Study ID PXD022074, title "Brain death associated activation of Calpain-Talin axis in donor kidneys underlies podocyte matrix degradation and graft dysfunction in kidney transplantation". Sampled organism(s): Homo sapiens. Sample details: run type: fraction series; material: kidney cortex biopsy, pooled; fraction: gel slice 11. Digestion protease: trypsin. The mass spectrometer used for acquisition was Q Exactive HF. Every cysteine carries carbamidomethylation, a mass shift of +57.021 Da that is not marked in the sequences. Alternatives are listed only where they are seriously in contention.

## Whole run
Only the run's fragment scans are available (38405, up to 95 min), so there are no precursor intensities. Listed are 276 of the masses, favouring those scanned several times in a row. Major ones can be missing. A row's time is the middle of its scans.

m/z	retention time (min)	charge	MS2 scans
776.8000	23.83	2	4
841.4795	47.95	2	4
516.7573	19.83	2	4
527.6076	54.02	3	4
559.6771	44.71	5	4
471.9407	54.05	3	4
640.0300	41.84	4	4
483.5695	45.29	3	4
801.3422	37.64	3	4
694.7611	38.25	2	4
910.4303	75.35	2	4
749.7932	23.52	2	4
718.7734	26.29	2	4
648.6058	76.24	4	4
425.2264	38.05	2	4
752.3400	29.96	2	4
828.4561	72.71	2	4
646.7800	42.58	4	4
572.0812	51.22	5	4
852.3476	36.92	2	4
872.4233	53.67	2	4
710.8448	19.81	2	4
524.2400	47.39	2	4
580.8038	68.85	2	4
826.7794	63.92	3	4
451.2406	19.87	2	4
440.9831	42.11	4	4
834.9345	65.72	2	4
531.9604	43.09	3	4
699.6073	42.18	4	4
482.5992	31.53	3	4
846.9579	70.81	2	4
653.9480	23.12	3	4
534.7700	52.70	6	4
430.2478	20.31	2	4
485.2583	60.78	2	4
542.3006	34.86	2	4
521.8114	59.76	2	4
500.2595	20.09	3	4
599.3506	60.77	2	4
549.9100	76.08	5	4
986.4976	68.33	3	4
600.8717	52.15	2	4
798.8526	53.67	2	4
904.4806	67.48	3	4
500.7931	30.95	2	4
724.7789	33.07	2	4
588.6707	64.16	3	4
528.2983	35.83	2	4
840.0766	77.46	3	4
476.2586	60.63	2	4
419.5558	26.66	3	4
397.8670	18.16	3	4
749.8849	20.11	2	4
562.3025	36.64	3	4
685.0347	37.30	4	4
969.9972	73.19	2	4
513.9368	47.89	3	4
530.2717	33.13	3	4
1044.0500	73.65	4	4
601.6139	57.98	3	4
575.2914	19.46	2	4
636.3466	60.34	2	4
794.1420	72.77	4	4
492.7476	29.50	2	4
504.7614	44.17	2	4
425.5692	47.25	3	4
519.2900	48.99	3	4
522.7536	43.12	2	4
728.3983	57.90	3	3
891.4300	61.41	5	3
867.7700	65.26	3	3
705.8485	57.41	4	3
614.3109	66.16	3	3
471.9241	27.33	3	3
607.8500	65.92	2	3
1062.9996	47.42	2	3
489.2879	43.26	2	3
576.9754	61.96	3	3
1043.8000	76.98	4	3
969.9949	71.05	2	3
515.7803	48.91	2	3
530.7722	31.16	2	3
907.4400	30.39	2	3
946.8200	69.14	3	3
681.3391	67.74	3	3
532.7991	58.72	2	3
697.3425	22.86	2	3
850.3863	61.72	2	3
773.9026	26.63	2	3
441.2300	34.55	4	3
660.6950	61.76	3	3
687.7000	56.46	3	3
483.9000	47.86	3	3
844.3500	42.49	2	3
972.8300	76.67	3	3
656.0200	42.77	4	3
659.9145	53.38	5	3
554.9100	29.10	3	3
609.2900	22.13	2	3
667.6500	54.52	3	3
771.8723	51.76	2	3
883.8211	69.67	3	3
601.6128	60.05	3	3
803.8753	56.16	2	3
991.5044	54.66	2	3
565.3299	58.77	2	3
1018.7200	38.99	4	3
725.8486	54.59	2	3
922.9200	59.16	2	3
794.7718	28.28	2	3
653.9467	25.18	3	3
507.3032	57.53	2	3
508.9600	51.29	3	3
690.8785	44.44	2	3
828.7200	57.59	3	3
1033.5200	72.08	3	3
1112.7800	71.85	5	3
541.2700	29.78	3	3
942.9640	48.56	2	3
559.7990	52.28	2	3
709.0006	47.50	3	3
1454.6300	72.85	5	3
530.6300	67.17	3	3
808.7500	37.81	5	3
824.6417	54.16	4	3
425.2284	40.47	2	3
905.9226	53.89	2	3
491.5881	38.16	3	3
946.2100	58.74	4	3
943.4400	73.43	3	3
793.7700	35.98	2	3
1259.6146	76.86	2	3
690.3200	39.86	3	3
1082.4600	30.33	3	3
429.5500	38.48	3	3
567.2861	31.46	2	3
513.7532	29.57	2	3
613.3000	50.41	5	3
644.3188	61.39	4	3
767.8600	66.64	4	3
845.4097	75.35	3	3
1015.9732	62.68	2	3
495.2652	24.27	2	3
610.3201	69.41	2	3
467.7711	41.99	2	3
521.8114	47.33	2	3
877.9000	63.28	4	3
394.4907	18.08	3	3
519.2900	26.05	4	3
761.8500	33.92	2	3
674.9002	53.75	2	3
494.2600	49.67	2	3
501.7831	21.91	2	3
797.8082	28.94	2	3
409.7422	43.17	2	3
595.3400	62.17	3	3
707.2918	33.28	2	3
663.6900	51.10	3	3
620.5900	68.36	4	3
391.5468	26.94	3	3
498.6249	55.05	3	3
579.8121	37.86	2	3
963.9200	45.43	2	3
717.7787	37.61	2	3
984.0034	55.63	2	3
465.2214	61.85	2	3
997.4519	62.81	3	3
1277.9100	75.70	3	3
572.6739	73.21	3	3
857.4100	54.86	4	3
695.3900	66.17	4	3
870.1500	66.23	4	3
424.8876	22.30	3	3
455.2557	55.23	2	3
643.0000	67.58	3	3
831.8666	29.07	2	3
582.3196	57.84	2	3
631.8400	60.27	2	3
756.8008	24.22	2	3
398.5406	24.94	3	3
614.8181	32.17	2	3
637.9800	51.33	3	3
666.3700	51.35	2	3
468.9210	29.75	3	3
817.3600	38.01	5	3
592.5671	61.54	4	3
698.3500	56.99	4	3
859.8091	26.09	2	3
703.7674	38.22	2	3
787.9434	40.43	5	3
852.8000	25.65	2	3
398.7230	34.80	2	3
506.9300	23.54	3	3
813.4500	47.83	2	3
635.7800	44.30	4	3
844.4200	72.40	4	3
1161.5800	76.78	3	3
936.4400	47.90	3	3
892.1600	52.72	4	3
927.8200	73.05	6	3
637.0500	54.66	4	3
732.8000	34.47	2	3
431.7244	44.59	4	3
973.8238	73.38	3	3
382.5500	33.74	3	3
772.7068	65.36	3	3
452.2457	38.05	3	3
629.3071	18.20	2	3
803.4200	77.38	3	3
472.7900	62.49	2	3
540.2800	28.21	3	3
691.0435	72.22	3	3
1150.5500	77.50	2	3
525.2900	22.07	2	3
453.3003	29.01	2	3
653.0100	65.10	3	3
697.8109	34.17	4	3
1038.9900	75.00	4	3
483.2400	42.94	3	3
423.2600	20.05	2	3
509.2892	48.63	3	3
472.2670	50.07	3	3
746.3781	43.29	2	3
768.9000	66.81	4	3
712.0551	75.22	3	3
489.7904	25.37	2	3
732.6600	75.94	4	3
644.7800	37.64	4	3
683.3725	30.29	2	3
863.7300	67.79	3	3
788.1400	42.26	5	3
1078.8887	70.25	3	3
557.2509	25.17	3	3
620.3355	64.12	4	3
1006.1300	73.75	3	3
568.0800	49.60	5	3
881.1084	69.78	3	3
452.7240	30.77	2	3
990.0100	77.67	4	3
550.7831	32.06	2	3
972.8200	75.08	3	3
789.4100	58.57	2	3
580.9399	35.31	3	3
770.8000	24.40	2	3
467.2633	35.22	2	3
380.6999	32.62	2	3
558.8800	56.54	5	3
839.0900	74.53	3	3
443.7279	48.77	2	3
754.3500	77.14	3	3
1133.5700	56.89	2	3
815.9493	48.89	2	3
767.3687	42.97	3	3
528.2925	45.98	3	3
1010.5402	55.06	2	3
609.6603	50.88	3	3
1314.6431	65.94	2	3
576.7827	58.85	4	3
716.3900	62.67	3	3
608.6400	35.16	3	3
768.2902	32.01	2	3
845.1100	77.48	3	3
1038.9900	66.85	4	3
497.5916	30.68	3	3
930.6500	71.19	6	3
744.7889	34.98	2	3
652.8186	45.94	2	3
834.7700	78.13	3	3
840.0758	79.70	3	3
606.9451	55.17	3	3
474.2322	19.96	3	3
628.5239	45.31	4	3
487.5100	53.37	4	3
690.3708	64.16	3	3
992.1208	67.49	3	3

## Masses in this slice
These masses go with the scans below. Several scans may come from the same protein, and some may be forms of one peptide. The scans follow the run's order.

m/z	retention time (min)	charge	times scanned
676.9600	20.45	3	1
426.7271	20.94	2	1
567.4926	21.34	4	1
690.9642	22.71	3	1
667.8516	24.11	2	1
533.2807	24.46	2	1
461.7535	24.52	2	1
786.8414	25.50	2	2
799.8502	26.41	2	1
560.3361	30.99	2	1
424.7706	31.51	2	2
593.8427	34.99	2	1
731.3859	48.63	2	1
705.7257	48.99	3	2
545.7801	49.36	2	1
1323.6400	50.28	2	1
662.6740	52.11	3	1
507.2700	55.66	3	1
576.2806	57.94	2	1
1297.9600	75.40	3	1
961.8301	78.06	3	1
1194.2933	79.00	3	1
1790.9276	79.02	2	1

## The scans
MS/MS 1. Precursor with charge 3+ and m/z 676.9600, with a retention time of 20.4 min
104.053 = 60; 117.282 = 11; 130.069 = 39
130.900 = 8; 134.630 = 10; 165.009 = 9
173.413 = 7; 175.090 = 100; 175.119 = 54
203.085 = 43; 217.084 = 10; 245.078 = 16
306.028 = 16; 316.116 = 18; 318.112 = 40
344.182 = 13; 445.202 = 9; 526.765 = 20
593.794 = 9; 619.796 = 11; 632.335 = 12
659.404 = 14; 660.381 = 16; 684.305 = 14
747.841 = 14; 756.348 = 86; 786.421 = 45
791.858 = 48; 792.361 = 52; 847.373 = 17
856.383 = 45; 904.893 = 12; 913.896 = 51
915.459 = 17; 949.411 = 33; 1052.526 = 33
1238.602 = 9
Labelled peaks: 175.119 -> y1 +R, 786.421 -> y7, 915.459 -> y8 +E, 1052.526 -> y9 +H, 526.765 -> y9++, 1238.602 -> y11 +AD, 619.796 -> y11++, 684.305 -> y12++ +E, 756.348 -> y14++ +GS, 791.858 -> y15++ +A, 856.383 -> y16++ +E, 913.896 -> y17++ +D, 949.411 -> y18++ +A, 203.085 -> b2 +MA, 318.112 -> b3 +D, 747.841 -> y14-NH3++, 847.373 -> y16-H2O++, 904.893 -> y17-H2O++, 175.090 -> a2, 245.078 -> internal DE, 316.116 -> internal ADE, 104.053 -> imm. M, 792.361 -> y15++ 13C
Assignment: MADEAGSEADHEGTHSTKR
Confidence in the match: secure
Source protein: Fibrinogen alpha chain (FGA, P02671)

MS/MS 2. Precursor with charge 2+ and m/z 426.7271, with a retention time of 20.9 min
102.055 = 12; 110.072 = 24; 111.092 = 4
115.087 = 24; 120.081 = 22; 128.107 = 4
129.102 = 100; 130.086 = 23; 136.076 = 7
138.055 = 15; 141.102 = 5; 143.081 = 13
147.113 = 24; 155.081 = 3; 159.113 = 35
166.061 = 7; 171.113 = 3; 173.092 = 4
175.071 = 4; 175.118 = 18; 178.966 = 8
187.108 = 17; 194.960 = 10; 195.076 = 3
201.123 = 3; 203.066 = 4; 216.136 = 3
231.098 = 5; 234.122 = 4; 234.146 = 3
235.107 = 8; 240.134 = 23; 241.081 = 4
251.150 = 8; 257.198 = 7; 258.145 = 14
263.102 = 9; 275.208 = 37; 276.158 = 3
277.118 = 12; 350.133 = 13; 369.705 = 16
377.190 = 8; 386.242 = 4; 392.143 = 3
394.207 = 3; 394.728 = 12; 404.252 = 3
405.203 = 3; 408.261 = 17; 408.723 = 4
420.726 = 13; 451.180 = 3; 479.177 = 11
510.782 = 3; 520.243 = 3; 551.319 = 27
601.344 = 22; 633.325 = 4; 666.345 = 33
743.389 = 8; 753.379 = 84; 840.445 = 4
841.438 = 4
Labelled peaks: 147.113 -> y1 +K, 275.208 -> y2 +K, 404.252 -> y3 +E, 551.319 -> y4 +F, 666.345 -> y5 +D, 753.379 -> y6 +S, 377.190 -> y6++, 187.108 -> b2 +VS, 129.102 -> y1-H2O, 130.086 -> y1-NH3, 257.198 -> y2-H2O, 386.242 -> y3-H2O, 159.113 -> a2, 350.133 -> internal SDF, 392.143 -> internal DFE, 479.177 -> internal SDFE, 520.243 -> internal DFEK, 102.055 -> imm. E, 120.081 -> imm. F
Assignment: VSDFEKK
Confidence in the match: secure
Source protein: Optineurin (OPTN, Q96CV9)

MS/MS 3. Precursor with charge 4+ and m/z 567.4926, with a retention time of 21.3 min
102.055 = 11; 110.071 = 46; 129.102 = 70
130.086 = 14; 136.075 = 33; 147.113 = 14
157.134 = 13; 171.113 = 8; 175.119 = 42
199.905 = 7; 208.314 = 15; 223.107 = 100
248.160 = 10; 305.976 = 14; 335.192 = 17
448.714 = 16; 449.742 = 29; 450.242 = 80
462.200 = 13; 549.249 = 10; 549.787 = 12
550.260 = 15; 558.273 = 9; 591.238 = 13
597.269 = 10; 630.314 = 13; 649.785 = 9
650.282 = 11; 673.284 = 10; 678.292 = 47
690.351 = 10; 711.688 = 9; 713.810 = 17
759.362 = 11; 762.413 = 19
Labelled peaks: 147.113 -> y1 +K, 248.160 -> y2 +T, 335.192 -> y3 +S, 630.314 -> y6 +GTH, 759.362 -> y7 +E, 448.714 -> y8++ +H, 649.785 -> y12++, 678.292 -> y13++ +G, 713.810 -> y14++ +A, 597.269 -> b5, 129.102 -> y1-H2O, 130.086 -> y1-NH3, 223.107 -> a2, 462.200 -> internal KM[Oxidation]AD, 102.055 -> imm. E, 110.071 -> imm. H, 136.075 -> imm. Y, 650.282 -> y12++ 13C
Assignment: SYKM[Oxidation]ADEAGSEADHEGTHSTK
Confidence in the match: secure
Source protein: Fibrinogen alpha chain (FGA, P02671)

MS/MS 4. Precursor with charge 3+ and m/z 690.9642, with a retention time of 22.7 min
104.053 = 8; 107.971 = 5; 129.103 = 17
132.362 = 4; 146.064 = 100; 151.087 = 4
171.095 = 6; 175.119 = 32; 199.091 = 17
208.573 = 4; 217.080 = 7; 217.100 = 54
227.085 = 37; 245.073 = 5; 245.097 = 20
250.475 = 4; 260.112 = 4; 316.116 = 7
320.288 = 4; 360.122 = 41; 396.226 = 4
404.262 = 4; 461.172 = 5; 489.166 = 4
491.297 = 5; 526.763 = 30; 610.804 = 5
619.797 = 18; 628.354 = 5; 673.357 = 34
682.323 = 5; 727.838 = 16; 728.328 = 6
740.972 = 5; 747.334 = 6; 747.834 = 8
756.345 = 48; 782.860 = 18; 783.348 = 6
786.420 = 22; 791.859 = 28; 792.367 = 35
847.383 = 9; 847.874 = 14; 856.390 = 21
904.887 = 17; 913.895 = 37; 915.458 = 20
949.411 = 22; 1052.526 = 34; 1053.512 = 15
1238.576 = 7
Compared with scan 1, the neutral mass is about 42.01 Da heavier. The peaks in common include scan 1's y9++, y11, y11++, y14++, y15++, y16++, y17++ and y18++. Moved by the same mass: that scan's b2 to 245.097, b3 to 360.122.
Labelled peaks: 175.119 -> y1 +R, 404.262 -> y3 +TK, 491.297 -> y4 +S, 628.354 -> y5 +H, 786.420 -> y7 +GT, 915.458 -> y8 +E, 1052.526 -> y9 +H, 526.763 -> y9++, 1238.576 -> y11 +AD, 619.797 -> y11++, 727.838 -> y13++ +SE, 756.345 -> y14++ +G, 791.859 -> y15++ +A, 856.390 -> y16++ +E, 913.895 -> y17++ +D, 949.411 -> y18++ +A, 245.097 -> b2 +[Acetyl]-MA, 360.122 -> b3 +D, 489.166 -> b4 +E, 747.334 -> y14-H2O++, 747.834 -> y14-NH3++, 782.860 -> y15-H2O++, 783.348 -> y15-NH3++, 847.383 -> y16-H2O++, 847.874 -> y16-NH3++, 904.887 -> y17-H2O++, 227.085 -> b2-H2O, 146.064 -> a1, 217.100 -> a2, 461.172 -> a4, 217.080 -> internal SE, 316.116 -> internal ADE, 104.053 -> imm. M, 792.367 -> y15++ 13C
Assignment: [Acetyl]-MADEAGSEADHEGTHSTKR
Confidence in the match: probable
Source protein: Fibrinogen alpha chain (FGA, P02671)

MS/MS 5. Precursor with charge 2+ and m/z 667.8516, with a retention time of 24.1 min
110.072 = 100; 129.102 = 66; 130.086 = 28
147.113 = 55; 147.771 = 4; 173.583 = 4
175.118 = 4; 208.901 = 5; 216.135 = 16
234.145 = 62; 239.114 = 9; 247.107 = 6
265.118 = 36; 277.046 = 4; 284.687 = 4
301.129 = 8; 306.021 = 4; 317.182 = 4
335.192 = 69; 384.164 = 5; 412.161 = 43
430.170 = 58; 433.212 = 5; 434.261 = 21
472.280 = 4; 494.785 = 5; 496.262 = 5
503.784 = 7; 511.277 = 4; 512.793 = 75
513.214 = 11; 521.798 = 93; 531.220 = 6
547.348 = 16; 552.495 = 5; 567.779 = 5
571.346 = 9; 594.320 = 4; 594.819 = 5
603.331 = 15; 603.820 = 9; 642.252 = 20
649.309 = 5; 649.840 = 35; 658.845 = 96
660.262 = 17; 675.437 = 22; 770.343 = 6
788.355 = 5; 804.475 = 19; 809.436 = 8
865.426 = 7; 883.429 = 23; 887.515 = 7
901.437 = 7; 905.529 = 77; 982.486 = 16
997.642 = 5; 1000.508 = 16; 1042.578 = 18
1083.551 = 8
Labelled peaks: 147.113 -> y1 +K, 234.145 -> y2 +S, 335.192 -> y3 +T, 434.261 -> y4 +V, 547.348 -> y5 +L, 675.437 -> y6 +K, 804.475 -> y7 +E, 905.529 -> y8 +T, 1042.578 -> y9 +H, 521.798 -> y9++, 603.331 -> y10++ +Y, 430.170 -> b3 +EYH, 531.220 -> b4 +T, 660.262 -> b5 +E, 788.355 -> b6 +K, 901.437 -> b7 +L, 1000.508 -> b8 +V, 129.102 -> y1-H2O, 130.086 -> y1-NH3, 216.135 -> y2-H2O, 317.182 -> y3-H2O, 887.515 -> y8-H2O, 512.793 -> y9-H2O++, 594.320 -> y10-H2O++, 594.819 -> y10-NH3++, 412.161 -> b3-H2O, 513.214 -> b4-H2O, 642.252 -> b5-H2O, 770.343 -> b6-H2O, 883.429 -> b7-H2O, 982.486 -> b8-H2O, 1083.551 -> b9-H2O, 265.118 -> a2, 658.845 -> precursor-H2O++, 239.114 -> internal HT, 301.129 -> internal YH, 472.280 -> internal TEKL, 110.072 -> imm. H
Assignment: EYHTEKLVTSK
Confidence in the match: secure
Source protein: Fibrinogen alpha chain (FGA, P02671)

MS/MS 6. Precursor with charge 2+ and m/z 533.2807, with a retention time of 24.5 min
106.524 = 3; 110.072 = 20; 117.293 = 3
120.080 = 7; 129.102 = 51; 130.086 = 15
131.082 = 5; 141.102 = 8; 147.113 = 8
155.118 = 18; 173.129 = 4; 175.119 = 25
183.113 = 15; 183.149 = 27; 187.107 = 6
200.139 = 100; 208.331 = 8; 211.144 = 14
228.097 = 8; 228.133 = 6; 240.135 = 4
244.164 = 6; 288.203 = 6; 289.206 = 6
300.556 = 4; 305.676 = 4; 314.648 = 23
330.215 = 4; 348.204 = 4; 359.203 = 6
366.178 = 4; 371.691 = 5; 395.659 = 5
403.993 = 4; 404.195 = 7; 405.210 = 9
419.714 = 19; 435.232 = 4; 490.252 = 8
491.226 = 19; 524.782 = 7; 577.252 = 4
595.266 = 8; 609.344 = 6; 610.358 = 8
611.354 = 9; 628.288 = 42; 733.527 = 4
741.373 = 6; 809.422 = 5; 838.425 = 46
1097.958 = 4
Labelled peaks: 147.113 -> y1 +K, 244.164 -> y2 +P, 404.195 -> y3 +C, 491.226 -> y4 +S, 628.288 -> y5 +H, 314.648 -> y5++, 741.373 -> y6 +I, 838.425 -> y7 +P, 419.714 -> y7++, 228.133 -> b2 +NI, 129.102 -> y1-H2O, 130.086 -> y1-NH3, 200.139 -> a2, 183.149 -> internal IP-CO, 211.144 -> internal IP, 348.204 -> internal PIH, 435.232 -> internal PIHS, 595.266 -> internal PIHSC, 110.072 -> imm. H
Assignment: NIPIHSCPK
Confidence in the match: secure
Source protein: Optineurin (OPTN, Q96CV9)

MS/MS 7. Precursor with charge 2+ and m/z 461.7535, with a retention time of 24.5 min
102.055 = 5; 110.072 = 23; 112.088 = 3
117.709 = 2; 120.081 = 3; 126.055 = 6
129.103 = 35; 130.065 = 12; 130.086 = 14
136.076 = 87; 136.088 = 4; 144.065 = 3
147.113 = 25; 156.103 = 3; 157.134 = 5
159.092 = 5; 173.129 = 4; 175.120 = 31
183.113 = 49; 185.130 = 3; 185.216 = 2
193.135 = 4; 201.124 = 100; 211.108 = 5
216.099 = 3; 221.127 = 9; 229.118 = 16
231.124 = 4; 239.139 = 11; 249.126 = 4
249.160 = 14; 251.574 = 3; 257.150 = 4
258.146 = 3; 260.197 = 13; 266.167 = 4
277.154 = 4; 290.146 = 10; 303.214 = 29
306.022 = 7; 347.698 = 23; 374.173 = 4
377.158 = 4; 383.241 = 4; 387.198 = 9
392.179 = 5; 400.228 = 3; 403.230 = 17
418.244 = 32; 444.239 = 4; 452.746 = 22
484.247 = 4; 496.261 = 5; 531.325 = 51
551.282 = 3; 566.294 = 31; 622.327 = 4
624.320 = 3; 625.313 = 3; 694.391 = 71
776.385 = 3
Labelled peaks: 147.113 -> y1 +K, 303.214 -> y2 +R, 418.244 -> y3 +D, 531.325 -> y4 +L, 266.167 -> y4++, 694.391 -> y5 +Y, 347.698 -> y5++, 229.118 -> b2 +EV, 392.179 -> b3 +Y, 776.385 -> b6 +LDR, 129.103 -> y1-H2O, 130.086 -> y1-NH3, 400.228 -> y3-H2O, 211.108 -> b2-H2O, 374.173 -> b3-H2O, 102.055 -> a1, 201.124 -> a2, 452.746 -> precursor-H2O++, 249.160 -> internal YL-CO, 277.154 -> internal YL, 112.088 -> imm. R-NH3, 136.076 -> imm. Y
Assignment: EVYLDRK
Confidence in the match: probable
Source protein: Tyrosine-protein kinase SYK (SYK, P43405)

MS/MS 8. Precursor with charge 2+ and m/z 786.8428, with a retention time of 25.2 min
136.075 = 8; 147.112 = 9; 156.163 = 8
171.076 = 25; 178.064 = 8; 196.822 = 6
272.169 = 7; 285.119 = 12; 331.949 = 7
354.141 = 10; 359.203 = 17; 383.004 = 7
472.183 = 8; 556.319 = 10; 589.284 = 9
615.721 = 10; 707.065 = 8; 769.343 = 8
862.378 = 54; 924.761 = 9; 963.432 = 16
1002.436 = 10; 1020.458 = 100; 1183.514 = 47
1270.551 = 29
Labelled peaks: 272.169 -> y2 +PR, 359.203 -> y3 +S, 589.284 -> y5 +TE, 862.378 -> y8 +GSE, 963.432 -> y9 +T, 1020.458 -> y10 +G, 1183.514 -> y11 +Y, 1270.551 -> y12 +S, 1002.436 -> y10-H2O, 285.119 -> b4-H2O, 136.075 -> imm. Y
Assignment: GGSTSYGTGSETESPR
Confidence in the match: secure
Source protein: Fibrinogen alpha chain (FGA, P02671)

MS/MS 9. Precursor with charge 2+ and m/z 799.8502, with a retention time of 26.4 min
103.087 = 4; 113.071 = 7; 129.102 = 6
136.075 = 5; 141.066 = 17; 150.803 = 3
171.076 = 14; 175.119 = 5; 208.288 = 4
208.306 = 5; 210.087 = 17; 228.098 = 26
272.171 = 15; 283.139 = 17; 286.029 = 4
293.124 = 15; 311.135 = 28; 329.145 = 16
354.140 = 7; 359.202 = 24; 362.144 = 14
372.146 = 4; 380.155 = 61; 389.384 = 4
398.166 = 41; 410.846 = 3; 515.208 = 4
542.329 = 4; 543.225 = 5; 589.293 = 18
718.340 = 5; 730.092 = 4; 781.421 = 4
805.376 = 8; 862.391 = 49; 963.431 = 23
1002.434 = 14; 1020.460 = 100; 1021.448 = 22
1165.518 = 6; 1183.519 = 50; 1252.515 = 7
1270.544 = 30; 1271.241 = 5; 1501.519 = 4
Against scan 8, the neutral mass is about 26.01 Da heavier. The peaks in common include that scan's y2, y3, y5, y8, y9, y10, y11 and y12.
Labelled peaks: 175.119 -> y1 +R, 272.171 -> y2 +P, 359.202 -> y3 +S, 589.293 -> y5 +TE, 718.340 -> y6 +E, 805.376 -> y7 +S, 862.391 -> y8 +G, 963.431 -> y9 +T, 1020.460 -> y10 +G, 1183.519 -> y11 +Y, 1270.544 -> y12 +S, 141.066 -> b2 +[Delta:H(2)C(2)]-GG, 228.098 -> b3 +S, 329.145 -> b4 +T, 1165.518 -> y11-H2O, 210.087 -> b3-H2O, 311.135 -> b4-H2O, 398.166 -> b5-H2O, 113.071 -> a2, 136.075 -> imm. Y
Assignment: [Delta:H(2)C(2)]-GGSTSYGTGSETESPR
Confidence in the match: probable
Source protein: Fibrinogen alpha chain (FGA, P02671)

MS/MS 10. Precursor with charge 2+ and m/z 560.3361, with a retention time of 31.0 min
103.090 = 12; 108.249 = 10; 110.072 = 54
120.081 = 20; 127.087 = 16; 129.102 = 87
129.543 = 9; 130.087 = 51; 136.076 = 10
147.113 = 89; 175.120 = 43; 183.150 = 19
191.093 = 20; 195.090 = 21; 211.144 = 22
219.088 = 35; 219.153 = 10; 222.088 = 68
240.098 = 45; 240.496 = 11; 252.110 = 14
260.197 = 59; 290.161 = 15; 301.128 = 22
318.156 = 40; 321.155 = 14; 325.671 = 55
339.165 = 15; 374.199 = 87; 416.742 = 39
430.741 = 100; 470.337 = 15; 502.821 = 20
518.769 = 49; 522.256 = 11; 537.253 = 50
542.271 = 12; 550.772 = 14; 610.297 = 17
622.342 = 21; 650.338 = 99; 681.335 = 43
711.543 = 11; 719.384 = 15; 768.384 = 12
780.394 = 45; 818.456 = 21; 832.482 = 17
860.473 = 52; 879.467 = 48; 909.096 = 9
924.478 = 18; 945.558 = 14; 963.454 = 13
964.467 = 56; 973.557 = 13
Labelled peaks: 147.113 -> y1 +K, 260.197 -> y2 +I, 470.337 -> y4 +PL, 502.821 -> y8++, 537.253 -> b4, 650.338 -> b5 +L, 325.671 -> b5++, 374.199 -> b6++ +P, 860.473 -> b7 +L, 430.741 -> b7++, 973.557 -> b8 +I, 129.102 -> y1-H2O, 130.087 -> y1-NH3, 622.342 -> a5, 832.482 -> a7, 945.558 -> a8, 183.150 -> internal LP-CO, 211.144 -> internal LP, 110.072 -> imm. H
Assignment: DRQHLPLIK
Confidence in the match: probable
Source protein: Fibrinogen alpha chain (FGA, P02671)

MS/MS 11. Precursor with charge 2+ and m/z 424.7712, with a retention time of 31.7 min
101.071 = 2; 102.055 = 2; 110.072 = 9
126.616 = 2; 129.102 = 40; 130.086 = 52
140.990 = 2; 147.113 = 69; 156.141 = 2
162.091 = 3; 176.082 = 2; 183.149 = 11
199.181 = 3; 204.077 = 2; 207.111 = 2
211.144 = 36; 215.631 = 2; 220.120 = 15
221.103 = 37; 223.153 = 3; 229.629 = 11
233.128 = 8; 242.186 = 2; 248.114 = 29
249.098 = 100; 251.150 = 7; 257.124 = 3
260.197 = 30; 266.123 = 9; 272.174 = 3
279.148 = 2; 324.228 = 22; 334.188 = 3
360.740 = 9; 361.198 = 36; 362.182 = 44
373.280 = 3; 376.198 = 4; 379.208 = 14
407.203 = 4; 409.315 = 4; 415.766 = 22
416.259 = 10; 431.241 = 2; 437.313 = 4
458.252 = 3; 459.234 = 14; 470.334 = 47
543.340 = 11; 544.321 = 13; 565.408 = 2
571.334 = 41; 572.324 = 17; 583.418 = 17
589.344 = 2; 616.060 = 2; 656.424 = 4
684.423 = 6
Against scan 10, this peptide measures about 271.13 Da lighter. Shared peaks include that scan's y1, y2 and y4. Shifted by that mass: that scan's b4 to 266.123 (b2 here), b5 to 379.208 (b3 here), b7 to 589.344 (b5 here).
Labelled peaks: 147.113 -> y1 +K, 260.197 -> y2 +I, 373.280 -> y3 +L, 470.334 -> y4 +P, 583.418 -> y5 +L, 360.740 -> y6++ +H, 266.123 -> b2 +QH, 379.208 -> b3 +L, 589.344 -> b5 +PL, 129.102 -> y1-H2O, 130.086 -> y1-NH3, 242.186 -> y2-H2O, 248.114 -> b2-H2O, 249.098 -> b2-NH3, 361.198 -> b3-H2O, 362.182 -> b3-NH3, 458.252 -> b4-H2O, 459.234 -> b4-NH3, 229.629 -> b4-H2O++, 571.334 -> b5-H2O, 572.324 -> b5-NH3, 684.423 -> b6-H2O, 101.071 -> a1, 415.766 -> precursor-H2O++, 416.259 -> precursor-NH3++, 183.149 -> internal LP-CO, 211.144 -> internal LP, 223.153 -> internal HL-CO, 251.150 -> internal HL, 324.228 -> internal LPL, 437.313 -> internal LPLI, 110.072 -> imm. H
Assignment: QHLPLIK
Confidence in the match: secure
Source protein: Fibrinogen alpha chain (FGA, P02671)

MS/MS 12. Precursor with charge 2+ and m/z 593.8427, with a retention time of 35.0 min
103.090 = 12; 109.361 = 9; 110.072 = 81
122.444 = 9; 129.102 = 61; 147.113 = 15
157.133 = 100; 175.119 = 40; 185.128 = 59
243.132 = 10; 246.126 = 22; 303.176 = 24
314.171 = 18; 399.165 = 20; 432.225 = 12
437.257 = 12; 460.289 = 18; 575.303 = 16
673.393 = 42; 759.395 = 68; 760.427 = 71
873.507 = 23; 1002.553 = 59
Labelled peaks: 175.119 -> y1 +R, 303.176 -> y2 +Q, 432.225 -> y3 +E, 673.393 -> y5 +LK, 760.427 -> y6 +S, 873.507 -> y7 +L, 437.257 -> y7++, 1002.553 -> y8 +E, 185.128 -> b2 +AI, 314.171 -> b3 +E, 157.133 -> a2, 243.132 -> internal IE
Assignment: AIELSLKEQR
Confidence in the match: secure
Source protein: Signal transducing adapter molecule 1 (STAM, Q92783)

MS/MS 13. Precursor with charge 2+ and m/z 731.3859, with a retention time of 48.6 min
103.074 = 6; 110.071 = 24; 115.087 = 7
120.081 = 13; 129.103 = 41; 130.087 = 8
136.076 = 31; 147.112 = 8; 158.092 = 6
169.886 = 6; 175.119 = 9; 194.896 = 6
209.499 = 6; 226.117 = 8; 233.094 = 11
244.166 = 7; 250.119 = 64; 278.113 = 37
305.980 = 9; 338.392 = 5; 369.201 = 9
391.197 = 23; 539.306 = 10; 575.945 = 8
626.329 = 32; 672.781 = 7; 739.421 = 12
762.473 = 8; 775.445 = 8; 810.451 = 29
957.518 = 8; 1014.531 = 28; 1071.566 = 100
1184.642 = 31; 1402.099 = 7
Labelled peaks: 175.119 -> y1 +R, 369.201 -> y3 +HG, 539.306 -> y5 +VA, 626.329 -> y6 +S, 739.421 -> y7 +L, 810.451 -> y8 +A, 957.518 -> y9 +F, 1014.531 -> y10 +G, 1071.566 -> y11 +G, 1184.642 -> y12 +L, 278.113 -> b2 +NY, 391.197 -> b3 +L, 158.092 -> y1-NH3, 250.119 -> a2, 110.071 -> imm. H, 120.081 -> imm. F, 136.076 -> imm. Y
Assignment: NYLGGFALSVAHGR
Confidence in the match: secure
Source protein: Tyrosine-protein kinase SYK (SYK, P43405)

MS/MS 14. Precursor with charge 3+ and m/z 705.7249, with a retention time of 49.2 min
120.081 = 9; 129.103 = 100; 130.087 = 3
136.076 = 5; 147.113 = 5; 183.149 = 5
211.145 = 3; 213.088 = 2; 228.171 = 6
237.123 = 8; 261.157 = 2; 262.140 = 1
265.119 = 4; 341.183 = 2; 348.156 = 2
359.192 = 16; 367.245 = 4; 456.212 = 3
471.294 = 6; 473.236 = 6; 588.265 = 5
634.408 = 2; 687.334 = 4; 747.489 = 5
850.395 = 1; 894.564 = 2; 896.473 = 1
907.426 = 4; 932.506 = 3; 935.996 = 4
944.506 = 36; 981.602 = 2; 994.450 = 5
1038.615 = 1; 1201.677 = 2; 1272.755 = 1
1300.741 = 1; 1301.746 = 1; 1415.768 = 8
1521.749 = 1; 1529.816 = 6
Labelled peaks: 147.113 -> y1 +K, 262.140 -> y2 +D, 359.192 -> y3 +P, 473.236 -> y4 +N, 237.123 -> y4++, 588.265 -> y5 +D, 687.334 -> y6 +V, 850.395 -> y7 +Y, 907.426 -> y8 +G, 994.450 -> y9 +S, 1521.749 -> y14, 944.506 -> y17++ +PIR, 228.171 -> b2 +VK, 129.103 -> y1-H2O, 130.087 -> y1-NH3, 341.183 -> y3-H2O, 456.212 -> y4-NH3, 935.996 -> y17-NH3++, 211.145 -> b2-NH3, 213.088 -> internal PD, 367.245 -> internal PIR, 634.408 -> internal PIRPIG, 120.081 -> imm. F, 136.076 -> imm. Y
Assignment: VKPIRPIGIFSGYVDNPDK
Confidence in the match: secure
Source protein: Acyl-coenzyme A synthetase ACSM2A, mitochondrial (ACSM2A, Q08AH3)

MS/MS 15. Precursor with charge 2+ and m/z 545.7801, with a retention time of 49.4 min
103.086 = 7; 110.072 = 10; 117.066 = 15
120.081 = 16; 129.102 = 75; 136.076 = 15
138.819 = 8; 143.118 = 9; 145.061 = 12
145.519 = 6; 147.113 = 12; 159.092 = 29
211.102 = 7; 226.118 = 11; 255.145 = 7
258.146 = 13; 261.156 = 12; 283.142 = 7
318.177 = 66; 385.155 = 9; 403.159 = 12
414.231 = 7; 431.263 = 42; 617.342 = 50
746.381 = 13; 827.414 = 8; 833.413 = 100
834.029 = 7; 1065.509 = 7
Labelled peaks: 147.113 -> y1 +K, 261.156 -> y2 +N, 318.177 -> y3 +G, 431.263 -> y4 +L, 617.342 -> y5 +W, 746.381 -> y6 +E, 833.413 -> y7 +S, 145.061 -> b2 +SG, 258.146 -> b3 +L, 129.102 -> y1-H2O, 414.231 -> y4-NH3, 117.066 -> a2, 403.159 -> internal SEW, 159.092 -> imm. W
Assignment: SGLSEWLGNK
Confidence in the match: secure
Source protein: Solute carrier family 13 member 2 (SLC13A2, Q13183)

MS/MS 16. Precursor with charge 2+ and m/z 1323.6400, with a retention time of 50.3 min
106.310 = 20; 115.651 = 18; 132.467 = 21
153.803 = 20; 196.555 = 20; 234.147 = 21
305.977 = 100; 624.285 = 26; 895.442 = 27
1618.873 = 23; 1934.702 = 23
Labelled peaks: 234.147 -> y2 +SK, 624.285 -> y5 +CMV, 895.442 -> y8 +GLT
Assignment: AQTGLDIRESYGQTETGLTCMVSK as its M+1 isotope
Confidence in the match: uncertain
Source protein: Acyl-coenzyme A synthetase ACSM2A, mitochondrial (ACSM2A, Q08AH3), if the peptide is right

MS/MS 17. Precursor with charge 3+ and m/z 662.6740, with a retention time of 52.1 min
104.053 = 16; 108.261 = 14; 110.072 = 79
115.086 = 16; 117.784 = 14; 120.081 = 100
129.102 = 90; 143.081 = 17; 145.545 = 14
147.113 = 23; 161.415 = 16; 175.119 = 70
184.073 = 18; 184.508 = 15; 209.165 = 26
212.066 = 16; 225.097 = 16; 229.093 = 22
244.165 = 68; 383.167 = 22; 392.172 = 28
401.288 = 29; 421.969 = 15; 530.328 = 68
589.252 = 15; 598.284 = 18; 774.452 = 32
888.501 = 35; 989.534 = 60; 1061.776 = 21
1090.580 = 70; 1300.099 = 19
Labelled peaks: 175.119 -> y1 +R, 401.288 -> y3 +IL, 530.328 -> y4 +E, 774.452 -> y6 +IM, 888.501 -> y7 +N, 989.534 -> y8 +T, 1090.580 -> y9 +T, 229.093 -> b2 +NN, 392.172 -> b7++, 212.066 -> b2-NH3, 383.167 -> b7-H2O++, 225.097 -> internal SH, 104.053 -> imm. M, 110.072 -> imm. H
Assignment: NNKDSHSLTTNIMEILR
Confidence in the match: secure
Source protein: Fibrinogen alpha chain (FGA, P02671)

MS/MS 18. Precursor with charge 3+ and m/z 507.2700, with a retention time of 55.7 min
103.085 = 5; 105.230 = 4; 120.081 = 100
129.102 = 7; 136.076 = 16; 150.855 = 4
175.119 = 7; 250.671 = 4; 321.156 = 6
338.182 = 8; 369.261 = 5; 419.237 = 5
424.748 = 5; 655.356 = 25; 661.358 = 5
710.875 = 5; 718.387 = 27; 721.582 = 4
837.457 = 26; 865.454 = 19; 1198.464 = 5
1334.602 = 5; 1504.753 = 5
Labelled peaks: 175.119 -> y1 +R, 338.182 -> y2 +Y, 655.356 -> y5 +FGL, 710.875 -> y11++, 369.261 -> b3 +VLR, 718.387 -> b6 +YEG, 865.454 -> b7 +F, 321.156 -> y2-NH3, 837.457 -> a7, 120.081 -> imm. F, 136.076 -> imm. Y
Assignment: VLRYEGFFGLYR
Confidence in the match: probable
Source protein: Electrogenic aspartate/glutamate antiporter SLC25A13, mitochondrial (SLC25A13, Q9UJS0) (or a close relative)

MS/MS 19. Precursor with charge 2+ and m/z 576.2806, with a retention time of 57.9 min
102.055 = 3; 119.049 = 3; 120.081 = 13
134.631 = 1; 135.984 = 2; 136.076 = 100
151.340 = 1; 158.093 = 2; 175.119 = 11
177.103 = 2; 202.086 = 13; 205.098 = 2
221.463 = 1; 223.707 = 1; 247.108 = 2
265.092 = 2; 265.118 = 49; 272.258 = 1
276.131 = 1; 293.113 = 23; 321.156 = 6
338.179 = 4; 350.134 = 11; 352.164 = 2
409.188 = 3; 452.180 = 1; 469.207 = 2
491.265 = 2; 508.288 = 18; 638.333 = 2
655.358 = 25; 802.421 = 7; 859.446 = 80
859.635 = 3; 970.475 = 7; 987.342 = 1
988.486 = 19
Compared with scan 18, this peptide measures about 368.24 Da lighter. Recurring here: that scan's y1, y2 and y5.
Labelled peaks: 175.119 -> y1 +R, 338.179 -> y2 +Y, 508.288 -> y4 +GL, 655.358 -> y5 +F, 802.421 -> y6 +F, 859.446 -> y7 +G, 988.486 -> y8 +E, 293.113 -> b2 +YE, 350.134 -> b3 +G, 158.093 -> y1-NH3, 321.156 -> y2-NH3, 491.265 -> y4-NH3, 638.333 -> y5-NH3, 970.475 -> y8-H2O, 265.118 -> a2, 177.103 -> internal GF-CO, 205.098 -> internal GF, 352.164 -> internal GFF, 409.188 -> internal GFFG, 102.055 -> imm. E, 120.081 -> imm. F, 136.076 -> imm. Y
Assignment: YEGFFGLYR
Confidence in the match: secure
Source protein: Electrogenic aspartate/glutamate antiporter SLC25A13, mitochondrial (SLC25A13, Q9UJS0) (or a close relative)

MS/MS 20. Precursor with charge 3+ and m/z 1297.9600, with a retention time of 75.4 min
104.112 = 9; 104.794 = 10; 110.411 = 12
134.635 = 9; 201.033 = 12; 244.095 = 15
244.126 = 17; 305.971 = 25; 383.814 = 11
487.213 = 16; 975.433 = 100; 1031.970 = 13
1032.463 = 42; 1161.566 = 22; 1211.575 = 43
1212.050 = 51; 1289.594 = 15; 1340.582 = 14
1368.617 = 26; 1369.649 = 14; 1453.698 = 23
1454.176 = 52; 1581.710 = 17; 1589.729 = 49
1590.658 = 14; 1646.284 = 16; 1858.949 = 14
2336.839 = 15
Labelled peaks: 1161.566 -> y9, 975.433 -> y17++, 1031.970 -> y18++ +L, 1211.575 -> y21++ +LFV, 1368.617 -> y25++, 1453.698 -> y27++ +GL, 1589.729 -> y30++ +NSA, 1646.284 -> y31++ +L, 244.095 -> b2 +DQ, 487.213 -> b5 +TAA, 244.126 -> internal TAA, 1032.463 -> y18++ 13C
Assignment: DQTAALLNSAGLGAADLFVLPANCGSSDGCEELERLR as its M+1 isotope
Confidence in the match: probable
Source protein: Immunity-related GTPase family Q protein (IRGQ, Q8WZA9)

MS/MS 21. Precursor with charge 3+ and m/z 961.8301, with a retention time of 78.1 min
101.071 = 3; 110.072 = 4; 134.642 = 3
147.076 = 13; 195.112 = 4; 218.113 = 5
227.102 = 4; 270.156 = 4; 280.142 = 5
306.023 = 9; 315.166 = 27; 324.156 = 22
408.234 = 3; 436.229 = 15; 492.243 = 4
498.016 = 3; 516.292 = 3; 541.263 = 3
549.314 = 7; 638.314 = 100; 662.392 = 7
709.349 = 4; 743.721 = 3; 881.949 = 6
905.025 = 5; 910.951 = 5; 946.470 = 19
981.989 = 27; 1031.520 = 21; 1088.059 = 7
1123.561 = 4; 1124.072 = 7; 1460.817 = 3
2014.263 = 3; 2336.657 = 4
Labelled peaks: 147.076 -> y1 +Q, 218.113 -> y2 +A, 315.166 -> y3 +P, 541.263 -> y5 +PE, 638.314 -> y6 +P, 709.349 -> y7 +A, 280.142 -> b3 +AAH, 436.229 -> b5 +GV, 549.314 -> b6 +L, 662.392 -> b7 +L, 881.949 -> b17++, 946.470 -> b18++ +E, 981.989 -> b19++ +A, 1031.520 -> b20++ +V, 1088.059 -> b21++ +L, 408.234 -> a5, 195.112 -> internal PP, 227.102 -> internal PE, 324.156 -> internal PPE, 492.243 -> internal PPEPA, 101.071 -> imm. Q, 110.072 -> imm. H
Assignment: AAHGVLLQALDEMRADAEAVLAPPEPAQ
Confidence in the match: secure
Source protein: Immunity-related GTPase family Q protein (IRGQ, Q8WZA9)

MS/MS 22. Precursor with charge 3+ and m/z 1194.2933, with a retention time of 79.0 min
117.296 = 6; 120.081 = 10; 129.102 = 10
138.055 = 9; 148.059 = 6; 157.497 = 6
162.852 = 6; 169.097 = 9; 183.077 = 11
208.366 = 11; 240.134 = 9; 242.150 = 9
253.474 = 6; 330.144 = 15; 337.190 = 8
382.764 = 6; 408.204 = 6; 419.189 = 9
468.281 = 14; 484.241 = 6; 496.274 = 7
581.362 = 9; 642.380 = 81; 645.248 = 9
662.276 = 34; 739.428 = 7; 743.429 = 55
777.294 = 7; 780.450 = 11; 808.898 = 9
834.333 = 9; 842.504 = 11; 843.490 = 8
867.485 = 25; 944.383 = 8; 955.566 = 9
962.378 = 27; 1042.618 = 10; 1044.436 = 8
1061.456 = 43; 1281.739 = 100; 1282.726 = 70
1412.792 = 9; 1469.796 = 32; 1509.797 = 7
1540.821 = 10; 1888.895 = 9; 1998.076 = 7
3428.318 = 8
Labelled peaks: 642.380 -> y6, 743.429 -> y7 +T, 842.504 -> y8 +V, 955.566 -> y9 +L, 1042.618 -> y10 +S, 1281.739 -> y13 +PAA, 1412.792 -> y14 +M, 1469.796 -> y15 +G, 1540.821 -> y16 +A, 419.189 -> b4, 662.276 -> b6 +NE, 777.294 -> b7 +D, 834.333 -> b8 +G, 962.378 -> b9 +Q, 1061.456 -> b10 +V, 129.102 -> y1-H2O, 183.077 -> b2-H2O, 330.144 -> b3-H2O, 645.248 -> b6-NH3, 944.383 -> b9-H2O, 1044.436 -> b10-NH3, 169.097 -> internal PA, 240.134 -> internal PAA, 242.150 -> internal LAG, 468.281 -> internal PGSLL, 496.274 -> internal PADVI, 581.362 -> internal PGSLLL, 120.081 -> imm. F
Assignment: [Acetyl]-ASFANEDGQVSPGSLLLAGAIAGMPAASLVTPADVIK
Confidence in the match: outside chance
Source protein: Electrogenic aspartate/glutamate antiporter SLC25A13, mitochondrial (SLC25A13, Q9UJS0), if the peptide is right

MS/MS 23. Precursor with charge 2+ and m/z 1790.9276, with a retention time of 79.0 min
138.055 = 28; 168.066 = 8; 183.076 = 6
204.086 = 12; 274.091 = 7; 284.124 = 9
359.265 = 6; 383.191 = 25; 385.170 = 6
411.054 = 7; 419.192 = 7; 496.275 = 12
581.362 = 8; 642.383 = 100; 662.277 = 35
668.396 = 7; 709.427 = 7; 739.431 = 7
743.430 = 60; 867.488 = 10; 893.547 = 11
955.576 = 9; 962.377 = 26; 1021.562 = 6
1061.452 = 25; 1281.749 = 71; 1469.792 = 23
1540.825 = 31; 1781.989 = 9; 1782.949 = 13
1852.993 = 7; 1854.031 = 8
Labelled peaks: 359.265 -> y3 +VIK, 642.383 -> y6 +PAD, 743.430 -> y7 +T, 955.576 -> y9 +LV, 1281.749 -> y13, 1469.792 -> y15 +GM, 1540.825 -> y16 +A, 1781.989 -> y19 +GAI, 1852.993 -> y20 +A, 419.192 -> b4, 662.277 -> b6 +NE, 962.377 -> b9 +DGQ, 1061.452 -> b10 +V, 183.076 -> b2-H2O, 284.124 -> internal PAD, 383.191 -> internal PADV, 385.170 -> internal TPAD, 496.275 -> internal PADVI, 581.362 -> internal PGSLLL
Assignment: [Acetyl]-ASFANEDGQVSPGSLLLAGAIAGMPAASLVTPADVIK
Confidence in the match: uncertain
Source protein: Electrogenic aspartate/glutamate antiporter SLC25A13, mitochondrial (SLC25A13, Q9UJS0), if the peptide is right

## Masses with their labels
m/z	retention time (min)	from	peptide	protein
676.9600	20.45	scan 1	MADEAGSEADHEGTHSTKR	FGA
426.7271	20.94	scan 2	VSDFEKK	OPTN
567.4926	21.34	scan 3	SYKM[Oxidation]ADEAGSEADHEGTHSTK	FGA
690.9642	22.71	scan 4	[Acetyl]-MADEAGSEADHEGTHSTKR	FGA
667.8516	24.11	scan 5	EYHTEKLVTSK	FGA
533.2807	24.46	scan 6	NIPIHSCPK	OPTN
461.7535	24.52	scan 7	EVYLDRK	SYK
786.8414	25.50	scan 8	GGSTSYGTGSETESPR	FGA
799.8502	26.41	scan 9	[Delta:H(2)C(2)]-GGSTSYGTGSETESPR	FGA
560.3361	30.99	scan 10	DRQHLPLIK	FGA
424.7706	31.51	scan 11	QHLPLIK	FGA
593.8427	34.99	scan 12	AIELSLKEQR	STAM
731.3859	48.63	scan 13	NYLGGFALSVAHGR	SYK
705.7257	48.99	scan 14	VKPIRPIGIFSGYVDNPDK	ACSM2A
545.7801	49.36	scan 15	SGLSEWLGNK	SLC13A2
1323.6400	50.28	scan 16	AQTGLDIRESYGQTETGLTCMVSK as its M+1 isotope (uncertain)	ACSM2A, if the peptide is right
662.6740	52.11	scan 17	NNKDSHSLTTNIMEILR	FGA
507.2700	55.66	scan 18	VLRYEGFFGLYR	SLC25A13 (or a close relative)
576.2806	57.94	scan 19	YEGFFGLYR	SLC25A13 (or a close relative)
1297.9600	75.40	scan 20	DQTAALLNSAGLGAADLFVLPANCGSSDGCEELERLR as its M+1 isotope	IRGQ
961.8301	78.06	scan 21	AAHGVLLQALDEMRADAEAVLAPPEPAQ	IRGQ
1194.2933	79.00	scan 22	[Acetyl]-ASFANEDGQVSPGSLLLAGAIAGMPAASLVTPADVIK (only a guess)	SLC25A13, if the peptide is right
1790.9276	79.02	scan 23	[Acetyl]-ASFANEDGQVSPGSLLLAGAIAGMPAASLVTPADVIK (only a guess)	SLC25A13, if the peptide is right

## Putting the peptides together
- Scans 1, 3, 4, 5, 8, 9, 10, 11 and 17: 7 peptides of Fibrinogen alpha chain (FGA, P02671). These scans cover residues 98-114, 217-225, 272-287, 427-437 and 600-621 of its 866 residues.
- Scans 2 and 6: 2 peptides of Optineurin (OPTN, Q96CV9). These scans cover residues 261-267 and 549-557 of its 577 residues.
- Scans 7 and 13: 2 peptides of Tyrosine-protein kinase SYK (SYK, P43405). These scans cover residues 46-59 and 362-368 of its 635 residues.
- Scans 18 and 19: 2 peptides of Electrogenic aspartate/glutamate antiporter SLC25A13, mitochondrial (SLC25A13, Q9UJS0). These scans cover residues 381-392 of its 675 residues. Each could also come from a close relative. Scans 22 and 23 may belong here too.
- Scans 20 and 21: 2 peptides of Immunity-related GTPase family Q protein (IRGQ, Q8WZA9). These scans cover residues 129-165 and 596-623 of its 623 residues.